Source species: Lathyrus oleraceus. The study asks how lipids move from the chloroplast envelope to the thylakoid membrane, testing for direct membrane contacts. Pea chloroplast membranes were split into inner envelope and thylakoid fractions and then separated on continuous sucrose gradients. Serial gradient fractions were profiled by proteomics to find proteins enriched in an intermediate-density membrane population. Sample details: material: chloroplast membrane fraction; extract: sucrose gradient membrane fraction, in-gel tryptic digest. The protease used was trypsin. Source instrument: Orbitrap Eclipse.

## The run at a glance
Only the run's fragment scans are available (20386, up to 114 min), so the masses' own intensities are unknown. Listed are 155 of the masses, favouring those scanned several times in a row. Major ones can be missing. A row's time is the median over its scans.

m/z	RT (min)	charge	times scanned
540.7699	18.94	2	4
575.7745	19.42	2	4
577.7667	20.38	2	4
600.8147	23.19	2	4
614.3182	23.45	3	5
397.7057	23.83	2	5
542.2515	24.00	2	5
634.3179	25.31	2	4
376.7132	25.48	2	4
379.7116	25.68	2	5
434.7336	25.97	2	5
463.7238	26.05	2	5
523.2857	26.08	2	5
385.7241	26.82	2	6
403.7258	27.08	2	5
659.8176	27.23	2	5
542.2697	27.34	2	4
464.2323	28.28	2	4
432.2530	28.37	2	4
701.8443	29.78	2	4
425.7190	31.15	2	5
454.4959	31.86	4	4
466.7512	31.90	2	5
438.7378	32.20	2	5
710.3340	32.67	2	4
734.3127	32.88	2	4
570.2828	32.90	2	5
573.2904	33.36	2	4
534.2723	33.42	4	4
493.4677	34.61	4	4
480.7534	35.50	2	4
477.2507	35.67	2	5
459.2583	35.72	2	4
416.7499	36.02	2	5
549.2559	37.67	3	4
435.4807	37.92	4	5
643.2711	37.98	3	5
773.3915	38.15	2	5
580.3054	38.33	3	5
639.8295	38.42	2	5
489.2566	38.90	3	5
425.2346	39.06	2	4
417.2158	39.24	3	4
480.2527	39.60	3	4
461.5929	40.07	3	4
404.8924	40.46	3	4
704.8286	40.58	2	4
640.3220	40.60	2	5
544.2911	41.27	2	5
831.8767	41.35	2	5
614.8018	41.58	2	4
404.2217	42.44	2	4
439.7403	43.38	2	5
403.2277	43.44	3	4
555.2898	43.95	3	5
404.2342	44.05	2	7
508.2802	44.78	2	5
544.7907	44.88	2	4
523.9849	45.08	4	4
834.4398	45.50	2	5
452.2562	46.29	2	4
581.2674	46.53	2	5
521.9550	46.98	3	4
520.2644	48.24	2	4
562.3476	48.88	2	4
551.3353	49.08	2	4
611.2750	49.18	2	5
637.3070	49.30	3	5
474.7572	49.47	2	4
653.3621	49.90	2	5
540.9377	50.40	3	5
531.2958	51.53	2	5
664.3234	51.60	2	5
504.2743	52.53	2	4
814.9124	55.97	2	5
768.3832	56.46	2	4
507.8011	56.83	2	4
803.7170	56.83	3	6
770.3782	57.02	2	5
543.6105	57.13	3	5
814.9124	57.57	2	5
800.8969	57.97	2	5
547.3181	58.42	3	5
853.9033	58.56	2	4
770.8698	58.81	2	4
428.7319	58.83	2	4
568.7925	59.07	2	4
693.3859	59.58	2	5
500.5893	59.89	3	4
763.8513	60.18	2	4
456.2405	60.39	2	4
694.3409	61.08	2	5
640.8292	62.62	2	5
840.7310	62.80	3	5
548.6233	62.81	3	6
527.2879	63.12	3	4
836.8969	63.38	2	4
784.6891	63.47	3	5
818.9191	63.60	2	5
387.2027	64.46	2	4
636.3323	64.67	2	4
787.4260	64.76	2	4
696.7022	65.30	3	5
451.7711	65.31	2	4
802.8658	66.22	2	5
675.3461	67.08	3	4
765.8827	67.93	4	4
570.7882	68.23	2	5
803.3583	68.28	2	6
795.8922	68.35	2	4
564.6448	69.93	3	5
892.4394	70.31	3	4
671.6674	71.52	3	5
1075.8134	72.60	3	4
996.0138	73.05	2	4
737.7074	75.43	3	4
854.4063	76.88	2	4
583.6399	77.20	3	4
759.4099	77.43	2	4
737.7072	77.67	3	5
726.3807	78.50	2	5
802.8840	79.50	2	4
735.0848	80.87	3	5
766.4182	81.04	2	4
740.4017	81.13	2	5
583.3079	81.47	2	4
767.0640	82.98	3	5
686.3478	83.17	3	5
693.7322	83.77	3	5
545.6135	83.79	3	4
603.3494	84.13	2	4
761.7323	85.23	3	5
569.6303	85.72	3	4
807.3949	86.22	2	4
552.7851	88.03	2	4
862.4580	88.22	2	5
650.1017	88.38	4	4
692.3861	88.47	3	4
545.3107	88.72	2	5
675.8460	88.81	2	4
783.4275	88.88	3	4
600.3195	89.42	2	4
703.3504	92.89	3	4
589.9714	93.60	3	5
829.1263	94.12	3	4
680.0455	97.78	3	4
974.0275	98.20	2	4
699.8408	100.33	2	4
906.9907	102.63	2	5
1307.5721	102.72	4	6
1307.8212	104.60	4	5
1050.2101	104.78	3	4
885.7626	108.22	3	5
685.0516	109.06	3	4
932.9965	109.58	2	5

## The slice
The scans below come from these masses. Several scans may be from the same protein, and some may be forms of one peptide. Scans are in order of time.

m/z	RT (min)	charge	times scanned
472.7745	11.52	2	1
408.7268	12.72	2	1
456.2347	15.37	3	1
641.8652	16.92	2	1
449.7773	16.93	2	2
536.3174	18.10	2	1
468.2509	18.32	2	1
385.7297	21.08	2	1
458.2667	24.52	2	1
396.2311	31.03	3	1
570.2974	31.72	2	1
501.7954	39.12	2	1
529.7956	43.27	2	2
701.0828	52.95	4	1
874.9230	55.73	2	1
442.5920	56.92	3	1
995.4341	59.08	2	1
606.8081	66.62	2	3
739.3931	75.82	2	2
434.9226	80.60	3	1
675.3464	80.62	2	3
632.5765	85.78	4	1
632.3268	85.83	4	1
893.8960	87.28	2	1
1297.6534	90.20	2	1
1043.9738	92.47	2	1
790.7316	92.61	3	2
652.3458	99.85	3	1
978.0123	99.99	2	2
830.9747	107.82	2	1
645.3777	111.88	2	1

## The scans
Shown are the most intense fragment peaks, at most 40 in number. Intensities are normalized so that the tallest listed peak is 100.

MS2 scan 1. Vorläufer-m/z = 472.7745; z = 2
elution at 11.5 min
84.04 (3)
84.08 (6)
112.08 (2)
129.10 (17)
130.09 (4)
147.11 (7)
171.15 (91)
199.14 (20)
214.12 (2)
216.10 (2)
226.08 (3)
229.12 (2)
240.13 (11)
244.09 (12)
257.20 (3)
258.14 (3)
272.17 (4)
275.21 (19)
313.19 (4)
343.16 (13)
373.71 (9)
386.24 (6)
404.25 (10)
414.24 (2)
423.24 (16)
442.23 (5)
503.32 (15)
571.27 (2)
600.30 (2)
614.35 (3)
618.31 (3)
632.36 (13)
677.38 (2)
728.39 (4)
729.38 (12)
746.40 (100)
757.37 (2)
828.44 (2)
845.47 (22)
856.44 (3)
Rank 1: VVNEVEKK (firm)
Source protein: Inactive ATP-dependent zinc metalloprotease FTSHI 5 (KIW84_063900, A0A9D4WB26)
Marked peaks: 746.40 y6, 171.15 a2, 845.47 y7, 199.14 b2, 275.21 y2, 129.10 y1-H2O, 423.24 y7^2, 503.32 y4, 343.16 int. VNE, 632.36 y5, 729.38 y6-NH3, 244.09 int. NE, 240.13 int. EK-H2O, 404.25 y3, 373.71 y6^2, 147.11 y1, 84.08 imm. K-NH3, 386.24 y3-H2O, 442.23 b4, 728.39 y6-H2O, 313.19 b3, 130.09 y1-NH3, 258.14 int. EK, 614.35 y5-H2O, 257.20 y2-H2O, 226.08 int. NE-H2O, 84.04 imm. E-H2O, 216.10 int. NE-CO, 828.44 y7-NH3, 214.12 int. VN, 414.24 y7-H2O^2, 229.12 int. EV

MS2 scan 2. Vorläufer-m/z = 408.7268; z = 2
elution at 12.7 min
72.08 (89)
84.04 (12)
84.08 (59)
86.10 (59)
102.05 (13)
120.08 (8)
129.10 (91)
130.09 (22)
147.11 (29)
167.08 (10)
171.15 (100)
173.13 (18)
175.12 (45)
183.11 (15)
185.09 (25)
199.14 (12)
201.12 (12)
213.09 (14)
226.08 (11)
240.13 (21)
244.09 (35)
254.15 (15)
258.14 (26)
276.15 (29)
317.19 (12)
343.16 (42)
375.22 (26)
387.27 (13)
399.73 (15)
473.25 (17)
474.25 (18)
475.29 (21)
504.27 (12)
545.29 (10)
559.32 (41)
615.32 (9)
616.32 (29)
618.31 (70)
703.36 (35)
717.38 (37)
Compared with scan 1, the neutral mass is about 128.10 Da lighter. The peaks in common include scan 1's b2 and y1. Shifted by that mass: scan 1's y3 to 276.15 (y2 here), y4 to 375.22 (y3 here), y5 to 504.27 (y4 here), y6 to 618.31 (y5 here), y7 to 717.38 (y6 here).
Rank 1: VVNEVEK (firm)
Source protein: Inactive ATP-dependent zinc metalloprotease FTSHI 5 (KIW84_063900, A0A9D4WB26)
Marked peaks: 171.15 a2, 129.10 y1-H2O, 72.08 imm. V, 618.31 y5, 84.08 imm. K-NH3, 343.16 int. VNE, 717.38 y6, 147.11 y1, 276.15 y2, 375.22 y3, 258.14 y2-H2O, 130.09 y1-NH3, 102.05 imm. E, 84.04 imm. E-H2O, 504.27 y4, 199.14 b2

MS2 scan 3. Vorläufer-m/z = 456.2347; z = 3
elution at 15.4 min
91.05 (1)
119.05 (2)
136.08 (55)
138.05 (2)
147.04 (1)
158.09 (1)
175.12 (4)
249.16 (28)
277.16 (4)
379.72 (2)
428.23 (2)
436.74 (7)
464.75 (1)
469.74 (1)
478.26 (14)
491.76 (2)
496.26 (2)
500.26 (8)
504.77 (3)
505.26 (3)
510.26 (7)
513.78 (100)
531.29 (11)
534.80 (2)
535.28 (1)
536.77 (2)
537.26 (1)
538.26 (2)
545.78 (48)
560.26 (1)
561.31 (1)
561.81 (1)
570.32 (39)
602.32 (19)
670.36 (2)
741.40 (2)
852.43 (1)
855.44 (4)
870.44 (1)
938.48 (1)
Rank 1: YLAM(ox)NARPTASR (firm)
Source protein: Protein RETICULATA-RELATED 1, chloroplastic (KIW84_056920, A0A9D5ALS9)
Marked peaks: 513.78 y10-CH4SO^2, 136.08 imm. Y, 545.78 y10^2, 570.32 y11-CH4SO^2, 249.16 a2, 602.32 y11^2, 478.26 y9-CH4SO^2, 531.29 y5, 510.26 y9^2, 436.74 y8^2, 175.12 y1, 277.16 b2, 855.44 y8-NH3, 741.40 y7-NH3, 379.72 y7^2, 670.36 y6-NH3, 536.77 y10-H2O^2, 428.23 y8-NH3^2, 537.26 y10-NH3^2, 158.09 y1-NH3

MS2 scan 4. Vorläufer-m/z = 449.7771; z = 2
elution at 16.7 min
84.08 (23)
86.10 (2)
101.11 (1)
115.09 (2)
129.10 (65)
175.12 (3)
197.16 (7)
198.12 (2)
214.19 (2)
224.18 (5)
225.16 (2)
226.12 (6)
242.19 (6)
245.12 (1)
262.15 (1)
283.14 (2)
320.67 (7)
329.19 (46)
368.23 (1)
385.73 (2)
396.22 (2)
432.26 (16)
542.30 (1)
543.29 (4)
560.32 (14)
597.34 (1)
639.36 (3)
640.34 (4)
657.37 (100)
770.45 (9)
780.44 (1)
Rank 1: KLPQGLSR (firm)
Source protein: Protein RETICULATA-RELATED 1, chloroplastic (KIW84_056920, A0A9D5ALS9)
Marked peaks: 657.37 y6, 329.19 y6^2, 84.08 imm. K-NH3, 432.26 y4, 560.32 y5, 770.45 y7, 320.67 y6-NH3^2, 226.12 int. PQ, 242.19 b2, 224.18 b2-H2O, 640.34 y6-NH3, 543.29 y5-NH3, 639.36 y6-H2O, 175.12 y1, 198.12 int. PQ-CO, 225.16 b2-NH3, 86.10 imm. L/I, 396.22 int. LPQG, 283.14 int. PQG, 385.73 y7^2, 214.19 a2, 101.11 a1, 262.15 y2, 245.12 y2-NH3, 542.30 y5-H2O

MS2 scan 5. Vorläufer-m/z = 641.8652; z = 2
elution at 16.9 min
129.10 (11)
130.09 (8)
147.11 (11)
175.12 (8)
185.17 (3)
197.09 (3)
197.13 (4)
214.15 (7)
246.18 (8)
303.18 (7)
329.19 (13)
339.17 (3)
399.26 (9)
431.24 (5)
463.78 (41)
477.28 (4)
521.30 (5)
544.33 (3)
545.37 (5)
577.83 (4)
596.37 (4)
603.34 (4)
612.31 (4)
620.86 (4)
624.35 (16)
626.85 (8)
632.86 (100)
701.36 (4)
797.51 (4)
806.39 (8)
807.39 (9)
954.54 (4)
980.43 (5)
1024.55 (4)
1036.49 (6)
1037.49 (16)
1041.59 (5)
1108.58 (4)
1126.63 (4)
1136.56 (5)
Rank 1: QIDEALKRPGR (firm)
Source protein: Inactive ATP-dependent zinc metalloprotease FTSHI 5 (KIW84_063900, A0A9D4WB26)
Marked peaks: 632.86 precursor-H2O^2, 463.78 y8^2, 329.19 y3, 399.26 y7^2, 175.12 y1, 214.15 a2, 521.30 y9^2, 1041.59 y9, 954.54 b8, 596.37 y5-NH3, 577.83 y10^2, 797.51 y7, 1024.55 y9-NH3, 339.17 b3-H2O

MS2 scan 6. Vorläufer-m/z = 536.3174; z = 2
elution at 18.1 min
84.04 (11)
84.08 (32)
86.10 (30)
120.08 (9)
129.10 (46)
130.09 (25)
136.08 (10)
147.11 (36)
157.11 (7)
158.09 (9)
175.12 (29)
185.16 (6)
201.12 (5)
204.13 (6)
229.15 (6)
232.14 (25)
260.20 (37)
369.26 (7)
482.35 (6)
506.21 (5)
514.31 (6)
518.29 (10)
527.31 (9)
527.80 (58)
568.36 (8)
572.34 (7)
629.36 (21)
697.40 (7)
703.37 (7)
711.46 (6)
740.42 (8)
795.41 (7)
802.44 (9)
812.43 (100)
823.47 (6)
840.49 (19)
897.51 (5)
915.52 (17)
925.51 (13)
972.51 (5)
Rank 1: RLVLTQEGR (firm)
Source protein: Methyltransferase type 11 domain-containing protein (KIW84_035182, A0A9D4Y325)
Marked peaks: 527.80 precursor-NH3^2, 86.10 imm. L/I, 175.12 y1, 232.14 y2, 840.49 b7, 915.52 y8, 84.04 imm. E-H2O, 527.31 precursor-H2O^2, 802.44 y7, 158.09 y1-NH3, 703.37 y6, 157.11 y1-H2O, 369.26 b3, 823.47 b7-NH3, 482.35 b4, 711.46 b6, 897.51 b8

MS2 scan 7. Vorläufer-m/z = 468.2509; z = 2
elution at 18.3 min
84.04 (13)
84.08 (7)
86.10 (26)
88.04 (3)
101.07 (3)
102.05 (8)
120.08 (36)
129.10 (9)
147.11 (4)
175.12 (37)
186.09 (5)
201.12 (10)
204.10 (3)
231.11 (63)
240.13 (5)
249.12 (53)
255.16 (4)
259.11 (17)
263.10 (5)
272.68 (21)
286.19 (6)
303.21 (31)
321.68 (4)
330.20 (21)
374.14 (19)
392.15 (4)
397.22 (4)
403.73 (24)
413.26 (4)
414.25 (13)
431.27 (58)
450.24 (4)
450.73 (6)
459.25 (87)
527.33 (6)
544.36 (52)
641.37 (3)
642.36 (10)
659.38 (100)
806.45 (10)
Rank 1: EFDLQKR (firm)
Source protein: Protein RETICULATA-RELATED 1, chloroplastic (KIW84_056920, A0A9D5ALS9)
Marked peaks: 659.38 y5, 459.25 precursor-H2O^2, 431.27 y3, 249.12 a2, 544.36 y4, 175.12 y1, 120.08 imm. F, 303.21 y2, 86.10 imm. L/I, 403.73 y6^2, 330.20 y5^2, 272.68 y4^2, 374.14 b3-H2O, 259.11 b2-H2O, 84.04 imm. E-H2O, 414.25 y3-NH3, 642.36 y5-NH3, 806.45 y6, 102.05 a1, 84.08 imm. K-NH3, 527.33 y4-NH3, 286.19 y2-NH3, 263.10 int. FD, 413.26 y3-H2O, 392.15 b3, 321.68 y5-NH3^2, 88.04 imm. D, 101.07 imm. Q, 641.37 y5-H2O

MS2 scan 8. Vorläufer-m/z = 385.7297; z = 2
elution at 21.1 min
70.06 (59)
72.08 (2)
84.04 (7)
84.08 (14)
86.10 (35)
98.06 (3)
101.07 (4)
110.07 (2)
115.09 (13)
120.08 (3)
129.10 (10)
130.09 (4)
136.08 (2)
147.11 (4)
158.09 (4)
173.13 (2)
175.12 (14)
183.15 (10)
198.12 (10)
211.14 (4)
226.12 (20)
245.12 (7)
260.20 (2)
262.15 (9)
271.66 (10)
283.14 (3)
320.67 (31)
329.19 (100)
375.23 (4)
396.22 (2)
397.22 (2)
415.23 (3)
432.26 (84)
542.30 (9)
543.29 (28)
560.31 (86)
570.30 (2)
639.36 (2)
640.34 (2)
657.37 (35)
Relative to scan 4, this peptide measures about 128.09 Da lighter. Shared peaks include scan 4's y1, y2, y4, y5, y6 and y6^2.
Rank 1: LPQGLSR (firm)
Source protein: Protein RETICULATA-RELATED 1, chloroplastic (KIW84_056920, A0A9D5ALS9)
Marked peaks: 329.19 y6^2, 560.31 y5, 432.26 y4, 70.06 imm. P, 86.10 imm. L/I, 657.37 y6, 320.67 y6-NH3^2, 543.29 y5-NH3, 226.12 int. PQ, 175.12 y1, 198.12 int. PQ-CO, 183.15 a2, 271.66 y5-H2O^2, 542.30 y5-H2O, 262.15 y2, 84.04 imm. Q-NH3, 245.12 y2-NH3, 158.09 y1-NH3, 211.14 b2, 375.23 y3, 101.07 imm. Q, 283.14 int. PQG, 415.23 y4-NH3, 396.22 b4, 639.36 y6-H2O, 640.34 y6-NH3

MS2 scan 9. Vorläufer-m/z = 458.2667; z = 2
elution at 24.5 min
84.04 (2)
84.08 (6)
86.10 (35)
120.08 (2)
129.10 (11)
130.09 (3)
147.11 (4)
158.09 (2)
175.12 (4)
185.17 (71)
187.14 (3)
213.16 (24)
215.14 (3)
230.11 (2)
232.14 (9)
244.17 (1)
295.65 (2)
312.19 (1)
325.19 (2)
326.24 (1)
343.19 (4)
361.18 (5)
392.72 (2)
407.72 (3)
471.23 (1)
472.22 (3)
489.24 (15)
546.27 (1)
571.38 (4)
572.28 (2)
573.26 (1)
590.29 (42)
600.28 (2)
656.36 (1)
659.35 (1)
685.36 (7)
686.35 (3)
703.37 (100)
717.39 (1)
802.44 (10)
Relative to scan 6, the neutral mass is about 156.10 Da lighter. Shared peaks include scan 6's y1, y2, y6 and y7. Moved by the same mass: that scan's b3 to 213.16 (b2 here), b4 to 326.24 (b3 here).
Rank 1: LVLTQEGR (firm)
Source protein: Methyltransferase type 11 domain-containing protein (KIW84_035182, A0A9D4Y325)
Marked peaks: 703.37 y6, 185.17 a2, 590.29 y5, 86.10 imm. L/I, 213.16 b2, 489.24 y4, 802.44 y7, 232.14 y2, 685.36 y6-H2O, 361.18 y3, 175.12 y1, 343.19 y6-H2O^2, 215.14 int. LT, 187.14 int. LT-CO, 472.22 y4-NH3, 686.35 y6-NH3, 84.04 imm. E-H2O, 392.72 y7-H2O^2, 230.11 int. TQ, 158.09 y1-NH3, 295.65 y5^2, 572.28 y5-H2O, 573.26 y5-NH3, 471.23 y4-H2O, 326.24 b3

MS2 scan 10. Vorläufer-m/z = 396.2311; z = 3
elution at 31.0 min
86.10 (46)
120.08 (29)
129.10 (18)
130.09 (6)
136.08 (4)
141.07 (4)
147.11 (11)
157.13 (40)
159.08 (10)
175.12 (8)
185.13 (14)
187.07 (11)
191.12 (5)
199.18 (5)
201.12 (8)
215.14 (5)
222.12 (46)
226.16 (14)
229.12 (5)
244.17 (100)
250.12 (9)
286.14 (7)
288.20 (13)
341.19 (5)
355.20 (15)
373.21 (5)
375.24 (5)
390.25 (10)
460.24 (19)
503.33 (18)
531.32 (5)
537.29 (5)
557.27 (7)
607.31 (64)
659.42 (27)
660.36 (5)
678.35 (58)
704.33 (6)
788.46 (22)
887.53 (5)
Rank 1: IGEVEGVISRK (firm)
Source protein: Inactive ATP-dependent zinc metalloprotease FTSHI 5 (KIW84_063900, A0A9D4WB26)
Marked peaks: 86.10 imm. L/I, 659.42 y6, 788.46 y7, 129.10 y1-H2O, 503.33 y4, 147.11 y1, 390.25 y3, 286.14 int. GEV, 130.09 y1-NH3, 887.53 y8

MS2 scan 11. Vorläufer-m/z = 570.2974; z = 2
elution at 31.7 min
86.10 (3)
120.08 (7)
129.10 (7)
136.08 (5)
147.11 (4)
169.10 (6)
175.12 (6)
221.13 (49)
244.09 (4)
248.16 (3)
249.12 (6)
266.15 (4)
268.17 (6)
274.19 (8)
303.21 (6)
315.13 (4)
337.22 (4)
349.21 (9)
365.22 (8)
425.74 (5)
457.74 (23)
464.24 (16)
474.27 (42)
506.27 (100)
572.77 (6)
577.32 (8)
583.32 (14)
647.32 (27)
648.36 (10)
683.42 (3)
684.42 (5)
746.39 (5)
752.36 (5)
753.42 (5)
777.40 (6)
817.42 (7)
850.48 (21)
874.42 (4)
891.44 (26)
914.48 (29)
Rank 1: GAPPAVPM(ox)EVR (firm)
Source protein: Proteasome subunit alpha type-3 (KIW84_011480, A0A9D5BF16)
Marked peaks: 506.27 y9^2, 474.27 y9-CH4SO^2, 914.48 y8, 647.32 y5, 457.74 y8^2, 850.48 y8-CH4SO, 583.32 y5-CH4SO, 365.22 int. PPAV, 274.19 y2, 817.42 y7, 175.12 y1, 268.17 int. PAV, 425.74 y8-CH4SO^2, 746.39 y6, 753.42 y7-CH4SO, 266.15 int. APP
Apparently also in the isolation window: TFNEALDTTK/2 at m/z 570.28, with 147.11 y1, 248.16 y2, 249.12 b2, 349.21 y3, 464.24 y4, 577.32 y5, 648.36 y6, 777.40 y7, 891.44 y8

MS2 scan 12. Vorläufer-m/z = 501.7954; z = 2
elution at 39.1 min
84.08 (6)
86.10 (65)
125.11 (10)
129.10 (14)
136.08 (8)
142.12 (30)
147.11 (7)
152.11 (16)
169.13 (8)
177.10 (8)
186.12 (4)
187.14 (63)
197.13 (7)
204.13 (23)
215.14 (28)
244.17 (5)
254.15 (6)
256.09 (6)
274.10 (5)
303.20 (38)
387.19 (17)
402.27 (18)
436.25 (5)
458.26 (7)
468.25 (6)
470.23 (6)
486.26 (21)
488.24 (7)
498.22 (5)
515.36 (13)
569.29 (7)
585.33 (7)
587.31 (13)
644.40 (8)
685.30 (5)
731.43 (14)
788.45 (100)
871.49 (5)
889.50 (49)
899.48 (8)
Rank 1: LTGSELVVGK (firm)
Source protein: Inactive ATP-dependent zinc metalloprotease FTSHI 5 (KIW84_063900, A0A9D4WB26)
Marked peaks: 788.45 y8, 86.10 imm. L/I, 187.14 a2, 889.50 y9, 303.20 y3, 215.14 b2, 204.13 y2, 402.27 y4, 387.19 int. GSEL, 129.10 y1-H2O, 731.43 y7, 515.36 y5, 644.40 y6, 488.24 b5, 197.13 b2-H2O, 147.11 y1, 84.08 imm. K-NH3, 470.23 b5-H2O, 256.09 int. GSE-H2O, 254.15 b3-H2O, 871.49 y9-H2O, 436.25 y9-H2O^2, 244.17 a3, 274.10 int. GSE, 186.12 y2-H2O

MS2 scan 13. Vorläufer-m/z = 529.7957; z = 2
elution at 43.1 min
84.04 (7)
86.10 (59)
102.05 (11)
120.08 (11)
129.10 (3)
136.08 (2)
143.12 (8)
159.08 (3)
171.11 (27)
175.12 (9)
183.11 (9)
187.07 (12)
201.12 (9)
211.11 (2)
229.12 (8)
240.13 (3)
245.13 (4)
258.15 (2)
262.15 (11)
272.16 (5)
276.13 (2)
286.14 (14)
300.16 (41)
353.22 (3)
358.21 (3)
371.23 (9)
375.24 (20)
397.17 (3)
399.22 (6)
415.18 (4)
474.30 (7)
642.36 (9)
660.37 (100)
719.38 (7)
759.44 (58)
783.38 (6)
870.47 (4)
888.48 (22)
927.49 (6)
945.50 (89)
Compared with scan 10, the neutral mass is about 128.09 Da lighter. Shifted by that mass: that scan's y3 to 262.15 (y2 here), y4 to 375.24 (y3 here), y7 to 660.37 (y6 here), y8 to 759.44 (y7 here).
Rank 1: IGEVEGVISR (firm)
Source protein: Inactive ATP-dependent zinc metalloprotease FTSHI 5 (KIW84_063900, A0A9D4WB26)
Marked peaks: 660.37 y6, 945.50 y9, 86.10 imm. L/I, 759.44 y7, 300.16 b3, 171.11 b2, 888.48 y8, 375.24 y3, 286.14 int. GEV, 187.07 int. GE, 262.15 y2, 102.05 imm. E, 642.36 y6-H2O, 201.12 int. IS, 175.12 y1, 371.23 a4, 183.11 int. IS-H2O, 229.12 int. EV, 143.12 a2, 84.04 imm. E-H2O, 474.30 y4, 399.22 b4, 927.49 y9-H2O, 272.16 a3, 415.18 int. GEVE, 245.13 y2-NH3, 870.47 y8-H2O, 358.21 y3-NH3, 159.08 int. GE-CO, 211.11 int. EV-H2O

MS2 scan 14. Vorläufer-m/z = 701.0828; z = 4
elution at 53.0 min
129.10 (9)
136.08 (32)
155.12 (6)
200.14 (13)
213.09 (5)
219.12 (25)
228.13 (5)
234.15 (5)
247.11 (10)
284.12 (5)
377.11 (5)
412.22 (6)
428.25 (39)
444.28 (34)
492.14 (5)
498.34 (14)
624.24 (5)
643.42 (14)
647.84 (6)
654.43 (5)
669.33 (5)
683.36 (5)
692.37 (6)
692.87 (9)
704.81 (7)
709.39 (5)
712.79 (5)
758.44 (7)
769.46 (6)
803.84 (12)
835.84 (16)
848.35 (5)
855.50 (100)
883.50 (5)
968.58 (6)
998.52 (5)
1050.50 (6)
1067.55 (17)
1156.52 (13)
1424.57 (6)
Rank 1: M(diox)VTEMAQKVEDGGM(ox)DYIPDAKPLSK (speculative); alternatively MVTEM(diox)AQKVEDGGM(ox)DYIPDAKPLSK (speculative)
These differ only in where the modification sits.
Source protein: Proteasome subunit alpha type-3 (KIW84_011480, A0A9D5BF16), if the peptide is right
Marked peaks (best match): 855.50 y8, 428.25 y8^2, 444.28 y4, 136.08 imm. Y, 835.84 b15^2, 643.42 y6, 200.14 int. AK, 129.10 y1-H2O, 758.44 y7, 704.81 b13^2, 968.58 y9, 412.22 int. PDAK, 1050.50 b9, 234.15 y2, 377.11 int. DGGM(ox), 213.09 int. PD, 624.24 b5, 284.12 int. PDA

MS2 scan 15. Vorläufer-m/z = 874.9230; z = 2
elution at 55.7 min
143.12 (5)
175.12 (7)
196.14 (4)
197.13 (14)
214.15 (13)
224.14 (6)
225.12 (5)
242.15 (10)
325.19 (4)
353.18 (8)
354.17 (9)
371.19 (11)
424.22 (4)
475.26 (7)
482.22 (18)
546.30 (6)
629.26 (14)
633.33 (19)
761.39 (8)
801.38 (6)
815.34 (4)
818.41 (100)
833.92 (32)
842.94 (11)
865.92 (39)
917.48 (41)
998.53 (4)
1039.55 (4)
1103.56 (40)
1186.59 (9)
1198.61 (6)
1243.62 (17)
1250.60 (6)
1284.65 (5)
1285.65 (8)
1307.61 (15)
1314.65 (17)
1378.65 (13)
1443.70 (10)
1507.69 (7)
Rank 1: QLEAGM(ox)WVGQSASNVR (firm)
Source protein: Inactive ATP-dependent zinc metalloprotease FTSHI 5 (KIW84_063900, A0A9D4WB26)
Marked peaks: 818.41 y8, 917.48 y9, 1103.56 y10, 865.92 precursor-H2O^2, 633.33 y6, 482.22 b5-NH3, 1243.62 y12-CH4SO, 1314.65 y13-CH4SO, 1307.61 y12, 629.26 b6-NH3, 214.15 a2, 1378.65 y13, 371.19 b3, 242.15 b2, 1443.70 y14-CH4SO, 354.17 b3-NH3, 1186.59 y11-CH4SO, 761.39 y7, 353.18 b3-H2O, 175.12 y1, 1507.69 y14, 475.26 y4, 224.14 b2-H2O, 546.30 y5, 801.38 y8-NH3, 1250.60 y11, 225.12 b2-NH3, 815.34 b7-NH3, 424.22 b4-H2O

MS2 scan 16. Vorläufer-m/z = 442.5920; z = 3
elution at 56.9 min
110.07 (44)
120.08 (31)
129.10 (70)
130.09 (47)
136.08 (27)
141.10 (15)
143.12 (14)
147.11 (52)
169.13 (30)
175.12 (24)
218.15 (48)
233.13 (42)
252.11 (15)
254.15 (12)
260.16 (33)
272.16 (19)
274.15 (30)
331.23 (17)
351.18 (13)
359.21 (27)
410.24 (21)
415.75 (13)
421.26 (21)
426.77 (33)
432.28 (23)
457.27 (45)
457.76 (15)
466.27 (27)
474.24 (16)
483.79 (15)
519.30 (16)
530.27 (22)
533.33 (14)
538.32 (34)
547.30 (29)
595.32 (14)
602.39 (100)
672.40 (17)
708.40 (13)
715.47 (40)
Rank 1: M(ox)LVNHLGLTLAK (firm)
Source protein: Inactive ATP-dependent zinc metalloprotease FTSHI 5 (KIW84_063900, A0A9D4WB26)
Marked peaks: 602.39 y6, 129.10 y1-H2O, 147.11 y1, 218.15 y2, 130.09 y1-NH3, 110.07 imm. H, 233.13 a2, 715.47 y7, 426.77 y8^2, 547.30 b5-CH4SO, 432.28 y4, 421.26 precursor-CH4SO^3, 410.24 b4-CH4SO, 272.16 int. GLT, 331.23 y3, 483.79 y9^2, 252.11 int. NH, 533.33 y10^2, 351.18 int. VNH, 254.15 int. GLT-H2O

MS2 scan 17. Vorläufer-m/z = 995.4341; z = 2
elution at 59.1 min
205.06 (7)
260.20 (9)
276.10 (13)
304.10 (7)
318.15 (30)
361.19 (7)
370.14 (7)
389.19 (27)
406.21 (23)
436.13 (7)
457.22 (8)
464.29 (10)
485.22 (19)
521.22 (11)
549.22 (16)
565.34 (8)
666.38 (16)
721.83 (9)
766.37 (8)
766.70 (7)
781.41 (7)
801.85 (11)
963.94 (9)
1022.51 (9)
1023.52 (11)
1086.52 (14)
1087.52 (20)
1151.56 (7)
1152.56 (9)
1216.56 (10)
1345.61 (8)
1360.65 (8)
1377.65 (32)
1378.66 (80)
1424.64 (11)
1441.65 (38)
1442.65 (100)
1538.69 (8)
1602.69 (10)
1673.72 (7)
Rank 1: LGM(ox)AC(cam)PEEGTM(ox)DTTGFLK (firm)
Source protein: Inactive ATP-dependent zinc metalloprotease FTSHI 5 (KIW84_063900, A0A9D4WB26)
Marked peaks: 1441.65 y13, 1377.65 y13-CH4SO, 318.15 b3, 389.19 b4, 485.22 b5-CH4SO, 549.22 b5, 666.38 y6, 1086.52 y10, 276.10 int. GM(ox)A, 1023.52 y10-CH4SO iso1, 521.22 a5, 464.29 y4, 1152.56 y11-CH4SO iso1, 260.20 y2, 1022.51 y10-CH4SO, 565.34 y5, 781.41 y7, 436.13 int. GM(ox)AC(cam), 361.19 a4, 1151.56 y11-CH4SO

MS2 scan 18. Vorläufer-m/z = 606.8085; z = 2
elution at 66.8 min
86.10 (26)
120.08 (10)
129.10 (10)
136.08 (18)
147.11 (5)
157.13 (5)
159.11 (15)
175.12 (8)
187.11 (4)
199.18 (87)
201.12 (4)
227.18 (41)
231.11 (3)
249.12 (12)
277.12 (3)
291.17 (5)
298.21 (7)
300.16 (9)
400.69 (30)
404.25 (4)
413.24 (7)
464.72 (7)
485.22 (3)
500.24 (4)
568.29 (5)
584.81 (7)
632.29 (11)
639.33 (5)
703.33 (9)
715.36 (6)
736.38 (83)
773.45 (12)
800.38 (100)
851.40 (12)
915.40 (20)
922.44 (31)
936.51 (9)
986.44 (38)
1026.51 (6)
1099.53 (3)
Rank 1: LLADPAFM(ox)YR (firm)
Source protein: Protein RETICULATA-RELATED 1, chloroplastic (KIW84_056920, A0A9D5ALS9)
Marked peaks: 800.38 y6, 199.18 a2, 736.38 y6-CH4SO, 227.18 b2, 986.44 y8, 922.44 y8-CH4SO, 400.69 y6^2, 86.10 imm. L/I, 915.40 y7, 136.08 imm. Y, 851.40 y7-CH4SO, 632.29 y4, 120.08 imm. F, 703.33 y5, 300.16 int. LAD, 175.12 y1, 298.21 b3, 413.24 b4, 568.29 y4-CH4SO, 639.33 y5-CH4SO, 1099.53 y9, 485.22 y3

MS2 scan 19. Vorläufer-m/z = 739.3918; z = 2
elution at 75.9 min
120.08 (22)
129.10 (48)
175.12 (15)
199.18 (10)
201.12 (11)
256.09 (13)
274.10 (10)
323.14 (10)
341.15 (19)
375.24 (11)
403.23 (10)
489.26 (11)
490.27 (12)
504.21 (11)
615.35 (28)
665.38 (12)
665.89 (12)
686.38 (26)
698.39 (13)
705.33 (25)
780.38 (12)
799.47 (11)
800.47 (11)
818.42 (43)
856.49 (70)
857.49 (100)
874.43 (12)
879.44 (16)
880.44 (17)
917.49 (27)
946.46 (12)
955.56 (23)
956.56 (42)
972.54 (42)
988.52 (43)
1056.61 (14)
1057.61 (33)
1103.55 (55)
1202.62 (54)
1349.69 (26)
Rank 1: KFVDAVLSEWQR (firm)
Source protein: Protein RETICULATA-RELATED 1, chloroplastic (KIW84_056920, A0A9D5ALS9)
Marked peaks: 1103.55 y9, 1202.62 y10, 988.52 y8, 818.42 y6, 917.49 y7, 1349.69 y11, 705.33 y5, 120.08 imm. F, 175.12 y1, 490.27 b4, 375.24 b3, 489.26 y3
Apparently also in the isolation window: ASDFTVGLAPETLR/2 at m/z 738.89, with 274.10 b3, 615.35 y5, 686.38 y6, 799.47 y7, 856.49 y8, 955.56 y9, 1056.61 y10

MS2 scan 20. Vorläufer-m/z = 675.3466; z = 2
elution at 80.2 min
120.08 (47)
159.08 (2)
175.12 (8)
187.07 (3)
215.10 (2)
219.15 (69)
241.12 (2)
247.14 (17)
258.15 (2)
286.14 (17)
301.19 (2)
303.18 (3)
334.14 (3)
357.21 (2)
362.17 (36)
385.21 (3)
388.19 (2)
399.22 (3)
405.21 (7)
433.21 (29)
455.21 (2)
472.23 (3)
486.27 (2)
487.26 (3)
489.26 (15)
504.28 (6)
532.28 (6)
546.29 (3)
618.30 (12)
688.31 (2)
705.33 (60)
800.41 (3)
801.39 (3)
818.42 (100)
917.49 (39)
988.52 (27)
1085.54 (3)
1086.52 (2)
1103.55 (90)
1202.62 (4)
Relative to scan 19, this peptide measures about 128.09 Da lighter. The peaks in common include that scan's y1, y3, y5, y6, y7, y8, y9 and y10. Shifted by that mass: that scan's b3 to 247.14 (b2 here), b4 to 362.17 (b3 here).
Rank 1: FVDAVLSEWQR (firm)
Source protein: Protein RETICULATA-RELATED 1, chloroplastic (KIW84_056920, A0A9D5ALS9)
Marked peaks: 818.42 y6, 1103.55 y9, 219.15 a2, 705.33 y5, 120.08 imm. F, 917.49 y7, 362.17 b3, 433.21 b4, 988.52 y8, 286.14 int. VDA, 247.14 b2, 489.26 y3, 618.30 y4, 175.12 y1, 405.21 a4, 532.28 b5, 504.28 a5, 1202.62 y10, 303.18 y2, 399.22 int. DAVL, 472.23 y3-NH3, 385.21 int. VDAV, 1085.54 y9-H2O, 801.39 y6-NH3, 187.07 int. DA, 800.41 y6-H2O, 159.08 int. DA-CO, 215.10 int. VD, 1086.52 y9-NH3, 688.31 y5-NH3

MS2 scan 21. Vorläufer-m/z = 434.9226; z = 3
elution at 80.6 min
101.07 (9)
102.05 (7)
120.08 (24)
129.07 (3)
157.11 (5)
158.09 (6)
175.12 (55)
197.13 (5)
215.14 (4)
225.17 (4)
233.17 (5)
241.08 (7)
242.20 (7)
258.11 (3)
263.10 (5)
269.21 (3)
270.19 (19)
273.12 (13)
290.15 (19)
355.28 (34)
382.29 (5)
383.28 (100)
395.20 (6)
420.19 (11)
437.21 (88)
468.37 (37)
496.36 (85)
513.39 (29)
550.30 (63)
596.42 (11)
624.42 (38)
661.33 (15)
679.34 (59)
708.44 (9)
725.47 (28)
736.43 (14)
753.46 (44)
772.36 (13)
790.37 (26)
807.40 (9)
Rank 1: RIILQELFDR (firm)
Source protein: Protein RETICULATA-RELATED 1, chloroplastic (KIW84_056920, A0A9D5ALS9)
Marked peaks: 383.28 b3, 437.21 y3, 496.36 b4, 550.30 y4, 679.34 y5, 175.12 y1, 753.46 b6, 624.42 b5, 468.37 a4, 355.28 a3, 725.47 a6, 790.37 y6-NH3, 120.08 imm. F, 270.19 b2, 290.15 y2, 661.33 y5-H2O, 736.43 b6-NH3, 273.12 y2-NH3, 596.42 a5, 420.19 y3-NH3, 101.07 imm. Q, 807.40 y6, 242.20 a2, 102.05 imm. E, 395.20 y6-H2O^2, 158.09 y1-NH3, 263.10 int. FD, 157.11 y1-H2O, 258.11 int. QE

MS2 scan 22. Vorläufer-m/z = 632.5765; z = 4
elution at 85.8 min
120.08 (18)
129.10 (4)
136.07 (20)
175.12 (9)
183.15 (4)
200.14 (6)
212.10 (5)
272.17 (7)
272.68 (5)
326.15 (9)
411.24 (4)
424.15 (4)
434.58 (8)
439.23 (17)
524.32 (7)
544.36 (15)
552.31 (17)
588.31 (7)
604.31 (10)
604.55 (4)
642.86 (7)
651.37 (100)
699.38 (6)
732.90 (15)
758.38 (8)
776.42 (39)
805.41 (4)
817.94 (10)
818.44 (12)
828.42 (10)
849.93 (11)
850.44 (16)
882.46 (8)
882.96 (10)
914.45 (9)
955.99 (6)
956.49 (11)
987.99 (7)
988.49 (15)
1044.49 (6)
Rank 1: LPNNIFEM(ox)SYPLREFDLQKR with an M+1 precursor (good)
Source protein: Protein RETICULATA-RELATED 1, chloroplastic (KIW84_056920, A0A9D5ALS9)
Marked peaks: 651.37 y10^2, 776.42 y12^2, 136.07 imm. Y, 120.08 imm. F, 439.23 b4, 552.31 b5, 850.44 y13^2 iso1, 732.90 y11^2, 544.36 y4, 988.49 y15^2 iso1, 818.44 y13-CH4SO^2 iso1, 849.93 y13^2, 956.49 y15-CH4SO^2 iso1, 882.96 y14-CH4SO^2 iso1, 828.42 b7, 817.94 y13-CH4SO^2, 914.45 y14^2, 175.12 y1, 326.15 int. PNN, 882.46 y14-CH4SO^2, 434.58 y10^3, 758.38 int. PLREFD, 987.99 y15^2, 642.86 y10-NH3^2, 524.32 a5, 699.38 b6, 1044.49 b9-H2O, 955.99 y15-CH4SO^2, 212.10 int. PN, 272.68 y4^2, 183.15 a2, 411.24 a4, 424.15 int. FEM(ox)

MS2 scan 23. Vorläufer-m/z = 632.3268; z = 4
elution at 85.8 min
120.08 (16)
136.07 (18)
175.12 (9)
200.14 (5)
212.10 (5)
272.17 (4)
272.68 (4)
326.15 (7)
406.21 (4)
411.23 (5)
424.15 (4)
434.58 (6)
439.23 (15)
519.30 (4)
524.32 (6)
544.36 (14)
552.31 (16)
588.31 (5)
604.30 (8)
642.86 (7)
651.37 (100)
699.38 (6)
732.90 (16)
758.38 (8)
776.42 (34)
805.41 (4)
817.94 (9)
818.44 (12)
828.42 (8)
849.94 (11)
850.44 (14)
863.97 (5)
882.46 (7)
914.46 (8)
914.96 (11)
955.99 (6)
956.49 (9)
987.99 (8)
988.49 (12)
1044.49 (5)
Compared with scan 7, the neutral mass is about 1590.79 Da heavier. Recurring here: that scan's y1, y4 and y4^2.
Rank 1: LPNNIFEM(ox)SYPLREFDLQKR (good)
Source protein: Protein RETICULATA-RELATED 1, chloroplastic (KIW84_056920, A0A9D5ALS9)
Marked peaks: 651.37 y10^2, 776.42 y12^2, 136.07 imm. Y, 552.31 b5, 732.90 y11^2, 120.08 imm. F, 439.23 b4, 544.36 y4, 850.44 y13^2 iso1, 988.49 y15^2 iso1, 818.44 y13-CH4SO^2 iso1, 849.94 y13^2, 914.96 y14^2 iso1, 817.94 y13-CH4SO^2, 175.12 y1, 956.49 y15-CH4SO^2 iso1, 828.42 b7, 758.38 int. PLREFD, 987.99 y15^2, 914.46 y14^2, 326.15 int. PNN, 882.46 y14-CH4SO^2, 642.86 y10-NH3^2, 434.58 y10^3, 699.38 b6, 955.99 y15-CH4SO^2, 524.32 a5, 411.23 a4, 212.10 int. PN, 272.68 y4^2, 424.15 int. FEM(ox)

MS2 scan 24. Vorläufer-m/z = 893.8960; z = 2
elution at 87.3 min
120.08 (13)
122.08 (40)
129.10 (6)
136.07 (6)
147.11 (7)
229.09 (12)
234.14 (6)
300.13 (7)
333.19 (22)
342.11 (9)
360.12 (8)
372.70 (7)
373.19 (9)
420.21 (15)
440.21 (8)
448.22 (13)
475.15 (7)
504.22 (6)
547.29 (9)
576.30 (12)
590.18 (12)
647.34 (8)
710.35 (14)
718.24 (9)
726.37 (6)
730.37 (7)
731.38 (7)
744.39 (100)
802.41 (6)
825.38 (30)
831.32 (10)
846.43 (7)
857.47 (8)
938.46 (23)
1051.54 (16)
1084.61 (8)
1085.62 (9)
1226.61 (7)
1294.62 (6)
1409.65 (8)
Rank 1: ETM(ox)DDQLIDYVDWK (firm)
Source protein: Inactive ATP-dependent zinc metalloprotease FTSHI 5 (KIW84_063900, A0A9D4WB26)
Marked peaks: 825.38 y6, 938.46 y7, 333.19 y2, 1051.54 y8, 710.35 y5, 448.22 y3, 590.18 b5-H2O, 831.32 b7-H2O, 547.29 y4, 718.24 b6-H2O, 1409.65 y11, 360.12 b3-H2O, 147.11 y1, 475.15 b4-H2O, 129.10 y1-H2O, 1294.62 y10, 136.07 imm. Y

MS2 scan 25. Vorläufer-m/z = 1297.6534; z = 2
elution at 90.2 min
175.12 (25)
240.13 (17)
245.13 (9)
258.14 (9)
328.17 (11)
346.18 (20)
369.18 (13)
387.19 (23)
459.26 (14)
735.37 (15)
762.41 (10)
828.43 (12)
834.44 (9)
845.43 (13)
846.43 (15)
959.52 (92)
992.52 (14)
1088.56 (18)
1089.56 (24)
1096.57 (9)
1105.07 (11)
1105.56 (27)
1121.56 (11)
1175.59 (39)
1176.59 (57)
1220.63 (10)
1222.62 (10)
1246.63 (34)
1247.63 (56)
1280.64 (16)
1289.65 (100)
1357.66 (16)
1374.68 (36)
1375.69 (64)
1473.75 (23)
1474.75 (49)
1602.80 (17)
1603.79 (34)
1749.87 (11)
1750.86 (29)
Rank 1: EKEPFTLFEVQASEPTSGSLLER (firm)
Source protein: Inactive ATP-dependent zinc metalloprotease FTSHI 5 (KIW84_063900, A0A9D4WB26)
Marked peaks: 959.52 y9, 1176.59 y11 iso1, 1175.59 y11, 1374.68 y13, 1246.63 y12, 175.12 y1, 1089.56 y10 iso1, 387.19 b3, 1473.75 y14, 346.18 int. PFT, 1088.56 y10, 240.13 b2-H2O, 1602.80 y15, 1357.66 y13-NH3, 735.37 int. PFTLFE, 992.52 b8, 369.18 b3-H2O, 845.43 b7, 828.43 b7-NH3, 1121.56 b9, 328.17 int. PFT-H2O, 1749.87 y16, 1220.63 b10, 245.13 int. PF, 258.14 b2

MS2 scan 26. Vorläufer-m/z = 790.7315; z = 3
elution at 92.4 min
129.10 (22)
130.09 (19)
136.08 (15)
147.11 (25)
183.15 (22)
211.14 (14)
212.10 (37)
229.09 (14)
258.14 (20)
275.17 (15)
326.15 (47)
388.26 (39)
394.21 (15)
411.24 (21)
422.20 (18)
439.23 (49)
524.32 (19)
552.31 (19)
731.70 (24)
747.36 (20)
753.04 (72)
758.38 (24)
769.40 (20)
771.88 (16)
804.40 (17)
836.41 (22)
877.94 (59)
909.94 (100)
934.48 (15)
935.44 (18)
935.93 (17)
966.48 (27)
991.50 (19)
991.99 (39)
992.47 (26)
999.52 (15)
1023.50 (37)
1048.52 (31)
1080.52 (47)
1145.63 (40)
Compared with scan 23, this peptide measures about 156.11 Da lighter. Shared peaks include scan 23's b4 and b5. Moved by the same mass, divided by the ion's charge: that scan's y4 to 388.26 (y3 here), y13^2 to 771.88 (y12^2 here), y14^2 to 836.41 (y13^2 here), y15^2 to 909.94 (y14^2 here).
Rank 1: LPNNIFEM(ox)SYPLREFDLQK (firm)
Source protein: Protein RETICULATA-RELATED 1, chloroplastic (KIW84_056920, A0A9D5ALS9)
Marked peaks: 909.94 y14^2, 753.04 y18^3, 877.94 y14-CH4SO^2, 439.23 b4, 326.15 int. PNN, 1080.52 y17^2, 1145.63 y9, 388.26 y3, 212.10 int. PN, 1023.50 y16^2, 1048.52 y17-CH4SO^2, 966.48 y15^2, 147.11 y1, 758.38 int. PLREFD, 836.41 y13^2, 183.15 a2, 129.10 y1-H2O, 411.24 a4, 258.14 y2-NH3, 769.40 precursor-CH4SO^3, 552.31 b5, 991.50 y16-CH4SO^2, 130.09 y1-NH3, 524.32 a5, 422.20 b4-NH3, 804.40 y13-CH4SO^2, 771.88 y12^2, 275.17 y2, 136.08 imm. Y, 229.09 int. NN, 211.14 b2

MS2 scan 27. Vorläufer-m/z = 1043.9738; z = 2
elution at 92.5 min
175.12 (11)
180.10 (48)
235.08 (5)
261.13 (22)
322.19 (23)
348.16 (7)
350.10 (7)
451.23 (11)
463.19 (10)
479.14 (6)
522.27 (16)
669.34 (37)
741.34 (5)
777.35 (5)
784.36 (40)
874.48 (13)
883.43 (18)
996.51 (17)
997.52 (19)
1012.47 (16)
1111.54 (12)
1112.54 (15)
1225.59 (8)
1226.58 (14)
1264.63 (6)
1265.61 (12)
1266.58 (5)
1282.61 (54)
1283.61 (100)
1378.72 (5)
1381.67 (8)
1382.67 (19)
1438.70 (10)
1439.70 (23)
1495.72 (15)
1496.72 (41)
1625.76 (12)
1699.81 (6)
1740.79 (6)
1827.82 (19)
Rank 1: IM(ox)SDEGGVGNDLVDFAEFR (firm)
Source protein: Proteasome subunit alpha type-3 (KIW84_011480, A0A9D5BF16)
Marked peaks: 1282.61 y11, 784.36 y6, 669.34 y5, 322.19 y2, 261.13 b2, 997.52 y8 iso1, 883.43 y7, 996.51 y8, 522.27 y4, 1112.54 y9 iso1, 1495.72 y14, 1111.54 y9, 175.12 y1, 451.23 y3, 1438.70 y13, 463.19 b4, 1381.67 y12, 1225.59 y10, 348.16 b3, 350.10 int. M(ox)SD, 479.14 int. M(ox)SDE, 235.08 int. M(ox)S, 741.34 b8-CH4SO

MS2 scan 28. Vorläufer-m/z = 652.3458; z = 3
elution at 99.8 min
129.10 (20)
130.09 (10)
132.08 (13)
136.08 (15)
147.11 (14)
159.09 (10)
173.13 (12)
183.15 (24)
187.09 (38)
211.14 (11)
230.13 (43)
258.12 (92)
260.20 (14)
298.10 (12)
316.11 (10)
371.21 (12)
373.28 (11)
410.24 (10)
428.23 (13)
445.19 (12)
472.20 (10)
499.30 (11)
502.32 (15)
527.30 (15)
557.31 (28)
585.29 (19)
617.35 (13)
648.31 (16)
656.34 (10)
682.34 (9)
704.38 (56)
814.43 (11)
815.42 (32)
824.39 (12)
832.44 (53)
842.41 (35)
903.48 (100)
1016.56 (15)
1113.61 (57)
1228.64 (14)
Rank 1: AWLGVEADPLAQSDELLK (firm)
Source protein: Protein RETICULATA-RELATED 1, chloroplastic (KIW84_056920, A0A9D5ALS9)
Marked peaks: 903.48 y8, 258.12 b2, 1113.61 y10, 704.38 y6, 832.44 y7, 230.13 a2, 842.41 b8, 815.42 y7-NH3, 557.31 y10^2, 183.15 int. PL-CO, 129.10 y1-H2O, 1016.56 y9, 527.30 b5, 502.32 y4, 1228.64 y11, 260.20 y2, 147.11 y1, 428.23 b4, 617.35 y5, 824.39 b8-H2O, 371.21 b3, 445.19 int. SDEL, 298.10 int. EAD-H2O, 499.30 a5, 373.28 y3, 814.43 y7-H2O, 211.14 int. PL, 159.09 imm. W, 316.11 int. EAD, 656.34 b6, 130.09 y1-NH3

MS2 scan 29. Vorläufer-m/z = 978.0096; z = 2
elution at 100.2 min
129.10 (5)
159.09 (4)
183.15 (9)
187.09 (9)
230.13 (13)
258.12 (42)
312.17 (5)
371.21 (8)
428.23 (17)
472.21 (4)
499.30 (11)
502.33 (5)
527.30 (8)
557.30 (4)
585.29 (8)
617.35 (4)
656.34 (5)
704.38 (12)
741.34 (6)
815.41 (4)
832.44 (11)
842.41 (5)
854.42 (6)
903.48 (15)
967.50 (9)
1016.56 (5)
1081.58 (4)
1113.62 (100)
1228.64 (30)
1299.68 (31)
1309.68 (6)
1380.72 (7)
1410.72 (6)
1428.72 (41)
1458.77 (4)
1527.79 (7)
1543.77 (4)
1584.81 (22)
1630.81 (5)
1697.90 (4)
Same neutral mass as scan 28, in a different charge state and at about the same time. The peaks in common include scan 28's y4, y5, y6, y7, y8, y9, y10 and y11.
Rank 1: AWLGVEADPLAQSDELLK (firm)
Source protein: Protein RETICULATA-RELATED 1, chloroplastic (KIW84_056920, A0A9D5ALS9)
Marked peaks: 1113.62 y10, 258.12 b2, 1428.72 y13, 1299.68 y12, 1228.64 y11, 1584.81 y15, 428.23 b4, 903.48 y8, 230.13 a2, 704.38 y6, 832.44 y7, 499.30 a5, 527.30 b5, 371.21 b3, 1527.79 y14, 1410.72 y13-H2O, 842.41 b8, 1016.56 y9, 656.34 b6, 502.33 y4, 129.10 y1-H2O, 1697.90 y16, 159.09 imm. W, 617.35 y5, 815.41 y7-NH3

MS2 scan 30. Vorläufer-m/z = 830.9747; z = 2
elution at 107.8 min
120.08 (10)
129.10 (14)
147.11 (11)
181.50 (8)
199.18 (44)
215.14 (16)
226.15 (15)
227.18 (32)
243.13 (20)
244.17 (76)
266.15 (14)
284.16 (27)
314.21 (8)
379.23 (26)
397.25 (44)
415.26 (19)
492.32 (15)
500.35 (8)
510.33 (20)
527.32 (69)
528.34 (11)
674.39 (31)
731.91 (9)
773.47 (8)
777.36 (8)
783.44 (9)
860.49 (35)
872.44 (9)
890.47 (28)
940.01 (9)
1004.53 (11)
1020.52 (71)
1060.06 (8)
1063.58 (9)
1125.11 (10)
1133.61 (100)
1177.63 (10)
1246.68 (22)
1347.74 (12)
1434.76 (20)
Rank 1: LLSTILC(cam)SVFPSVPK (firm)
Source protein: Proteasome subunit alpha type-3 (KIW84_011480, A0A9D5BF16)
Marked peaks: 1133.61 y10, 244.17 y2, 1020.52 y9, 527.32 y5, 397.25 b4-H2O, 199.18 a2, 860.49 y8, 227.18 b2, 674.39 y6, 284.16 int. PSV, 1246.68 y11, 510.33 b5-H2O, 1434.76 y13, 415.26 b4, 215.14 int. TI, 226.15 y2-H2O, 266.15 int. PSV-H2O, 129.10 y1-H2O, 1347.74 y12, 147.11 y1, 528.34 b5, 120.08 imm. F, 783.44 b7-H2O, 314.21 b3, 500.35 a5

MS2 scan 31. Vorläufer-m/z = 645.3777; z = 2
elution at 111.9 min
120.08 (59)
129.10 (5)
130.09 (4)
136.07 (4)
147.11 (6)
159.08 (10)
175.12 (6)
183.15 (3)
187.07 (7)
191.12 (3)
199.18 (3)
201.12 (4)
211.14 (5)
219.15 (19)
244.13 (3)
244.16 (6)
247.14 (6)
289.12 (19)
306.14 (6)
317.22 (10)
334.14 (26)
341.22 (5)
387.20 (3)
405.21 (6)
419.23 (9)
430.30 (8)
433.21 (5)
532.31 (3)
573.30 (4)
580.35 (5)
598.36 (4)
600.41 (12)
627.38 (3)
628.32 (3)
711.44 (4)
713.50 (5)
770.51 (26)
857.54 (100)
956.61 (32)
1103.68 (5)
Rank 1: N(deam)AFVSGLGLLGIK (firm)
Source protein: Protein RETICULATA-RELATED 1, chloroplastic (KIW84_056920, A0A9D5ALS9)
Marked peaks: 857.54 y9, 120.08 imm. F, 956.61 y10, 334.14 b3, 770.51 y8, 219.15 int. FV-CO, 600.41 y6, 317.22 y3, 159.08 a2, 430.30 y4, 187.07 b2, 147.11 y1, 405.21 a4, 306.14 a3, 247.14 int. FV, 433.21 b4, 129.10 y1-H2O, 713.50 y7, 341.22 int. GLGL, 1103.68 y11, 130.09 y1-NH3, 244.13 int. VSG

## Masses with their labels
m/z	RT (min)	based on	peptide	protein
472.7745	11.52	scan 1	VVNEVEKK	Inactive ATP-dependent zinc metalloprotease FTSHI 5 (A0A9D4WB26)
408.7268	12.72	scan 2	VVNEVEK	Inactive ATP-dependent zinc metalloprotease FTSHI 5 (A0A9D4WB26)
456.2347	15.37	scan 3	YLAM(ox)NARPTASR	Protein RETICULATA-RELATED 1, chloroplastic (A0A9D5ALS9)
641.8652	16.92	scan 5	QIDEALKRPGR	Inactive ATP-dependent zinc metalloprotease FTSHI 5 (A0A9D4WB26)
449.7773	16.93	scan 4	KLPQGLSR	Protein RETICULATA-RELATED 1, chloroplastic (A0A9D5ALS9)
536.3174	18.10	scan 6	RLVLTQEGR	Methyltransferase type 11 domain-containing protein (A0A9D4Y325)
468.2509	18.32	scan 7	EFDLQKR	Protein RETICULATA-RELATED 1, chloroplastic (A0A9D5ALS9)
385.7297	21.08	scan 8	LPQGLSR	Protein RETICULATA-RELATED 1, chloroplastic (A0A9D5ALS9)
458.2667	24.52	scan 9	LVLTQEGR	Methyltransferase type 11 domain-containing protein (A0A9D4Y325)
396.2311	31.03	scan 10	IGEVEGVISRK	Inactive ATP-dependent zinc metalloprotease FTSHI 5 (A0A9D4WB26)
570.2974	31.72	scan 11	GAPPAVPM(ox)EVR	Proteasome subunit alpha type-3 (A0A9D5BF16)
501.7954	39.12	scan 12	LTGSELVVGK	Inactive ATP-dependent zinc metalloprotease FTSHI 5 (A0A9D4WB26)
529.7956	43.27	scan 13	IGEVEGVISR	Inactive ATP-dependent zinc metalloprotease FTSHI 5 (A0A9D4WB26)
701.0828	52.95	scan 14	M(diox)VTEMAQKVEDGGM(ox)DYIPDAKPLSK (only a guess)	Proteasome subunit alpha type-3 (A0A9D5BF16), if the peptide is right
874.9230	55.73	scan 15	QLEAGM(ox)WVGQSASNVR	Inactive ATP-dependent zinc metalloprotease FTSHI 5 (A0A9D4WB26)
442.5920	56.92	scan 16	M(ox)LVNHLGLTLAK	Inactive ATP-dependent zinc metalloprotease FTSHI 5 (A0A9D4WB26)
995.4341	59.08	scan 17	LGM(ox)AC(cam)PEEGTM(ox)DTTGFLK	Inactive ATP-dependent zinc metalloprotease FTSHI 5 (A0A9D4WB26)
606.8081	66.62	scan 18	LLADPAFM(ox)YR	Protein RETICULATA-RELATED 1, chloroplastic (A0A9D5ALS9)
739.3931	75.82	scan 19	KFVDAVLSEWQR	Protein RETICULATA-RELATED 1, chloroplastic (A0A9D5ALS9)
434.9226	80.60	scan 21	RIILQELFDR	Protein RETICULATA-RELATED 1, chloroplastic (A0A9D5ALS9)
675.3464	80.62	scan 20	FVDAVLSEWQR	Protein RETICULATA-RELATED 1, chloroplastic (A0A9D5ALS9)
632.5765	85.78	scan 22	LPNNIFEM(ox)SYPLREFDLQKR with an M+1 precursor	Protein RETICULATA-RELATED 1, chloroplastic (A0A9D5ALS9)
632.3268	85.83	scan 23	LPNNIFEM(ox)SYPLREFDLQKR	Protein RETICULATA-RELATED 1, chloroplastic (A0A9D5ALS9)
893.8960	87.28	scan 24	ETM(ox)DDQLIDYVDWK	Inactive ATP-dependent zinc metalloprotease FTSHI 5 (A0A9D4WB26)
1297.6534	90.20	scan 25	EKEPFTLFEVQASEPTSGSLLER	Inactive ATP-dependent zinc metalloprotease FTSHI 5 (A0A9D4WB26)
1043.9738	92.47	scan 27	IM(ox)SDEGGVGNDLVDFAEFR	Proteasome subunit alpha type-3 (A0A9D5BF16)
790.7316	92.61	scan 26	LPNNIFEM(ox)SYPLREFDLQK	Protein RETICULATA-RELATED 1, chloroplastic (A0A9D5ALS9)
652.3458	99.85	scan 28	AWLGVEADPLAQSDELLK	Protein RETICULATA-RELATED 1, chloroplastic (A0A9D5ALS9)
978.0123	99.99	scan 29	AWLGVEADPLAQSDELLK	Protein RETICULATA-RELATED 1, chloroplastic (A0A9D5ALS9)
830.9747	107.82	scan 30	LLSTILC(cam)SVFPSVPK	Proteasome subunit alpha type-3 (A0A9D5BF16)
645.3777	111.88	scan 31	N(deam)AFVSGLGLLGIK	Protein RETICULATA-RELATED 1, chloroplastic (A0A9D5ALS9)

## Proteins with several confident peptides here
- Scans 1, 2, 5, 10, 12, 13, 15, 16, 17, 24 and 25: 11 peptides of Inactive ATP-dependent zinc metalloprotease FTSHI 5 (KIW84_063900, A0A9D4WB26). These scans cover residues 213-230, 250-260, 562-579, 756-771, 839-849, 874-887, 953-964 and 1189-1211 of its 1222 residues.
- Scans 3, 4, 7, 8, 18, 19, 20, 21, 22, 23, 26, 28, 29 and 31: 12 peptides of Protein RETICULATA-RELATED 1, chloroplastic (KIW84_056920, A0A9D5ALS9). These scans cover residues 166-187, 213-224, 229-236, 242-251, 321-340, 444-461 and 483-495 of its 526 residues.
- Scans 6 and 9: 2 peptides of Methyltransferase type 11 domain-containing protein (KIW84_035182, A0A9D4Y325). These scans cover residues 43-51 of its 273 residues.
- Scans 11, 27 and 30: 3 peptides of Proteasome subunit alpha type-3 (KIW84_011480, A0A9D5BF16). These scans cover residues 102-120, 206-216 and 241-255 of its 305 residues. Scan 14 may belong here too.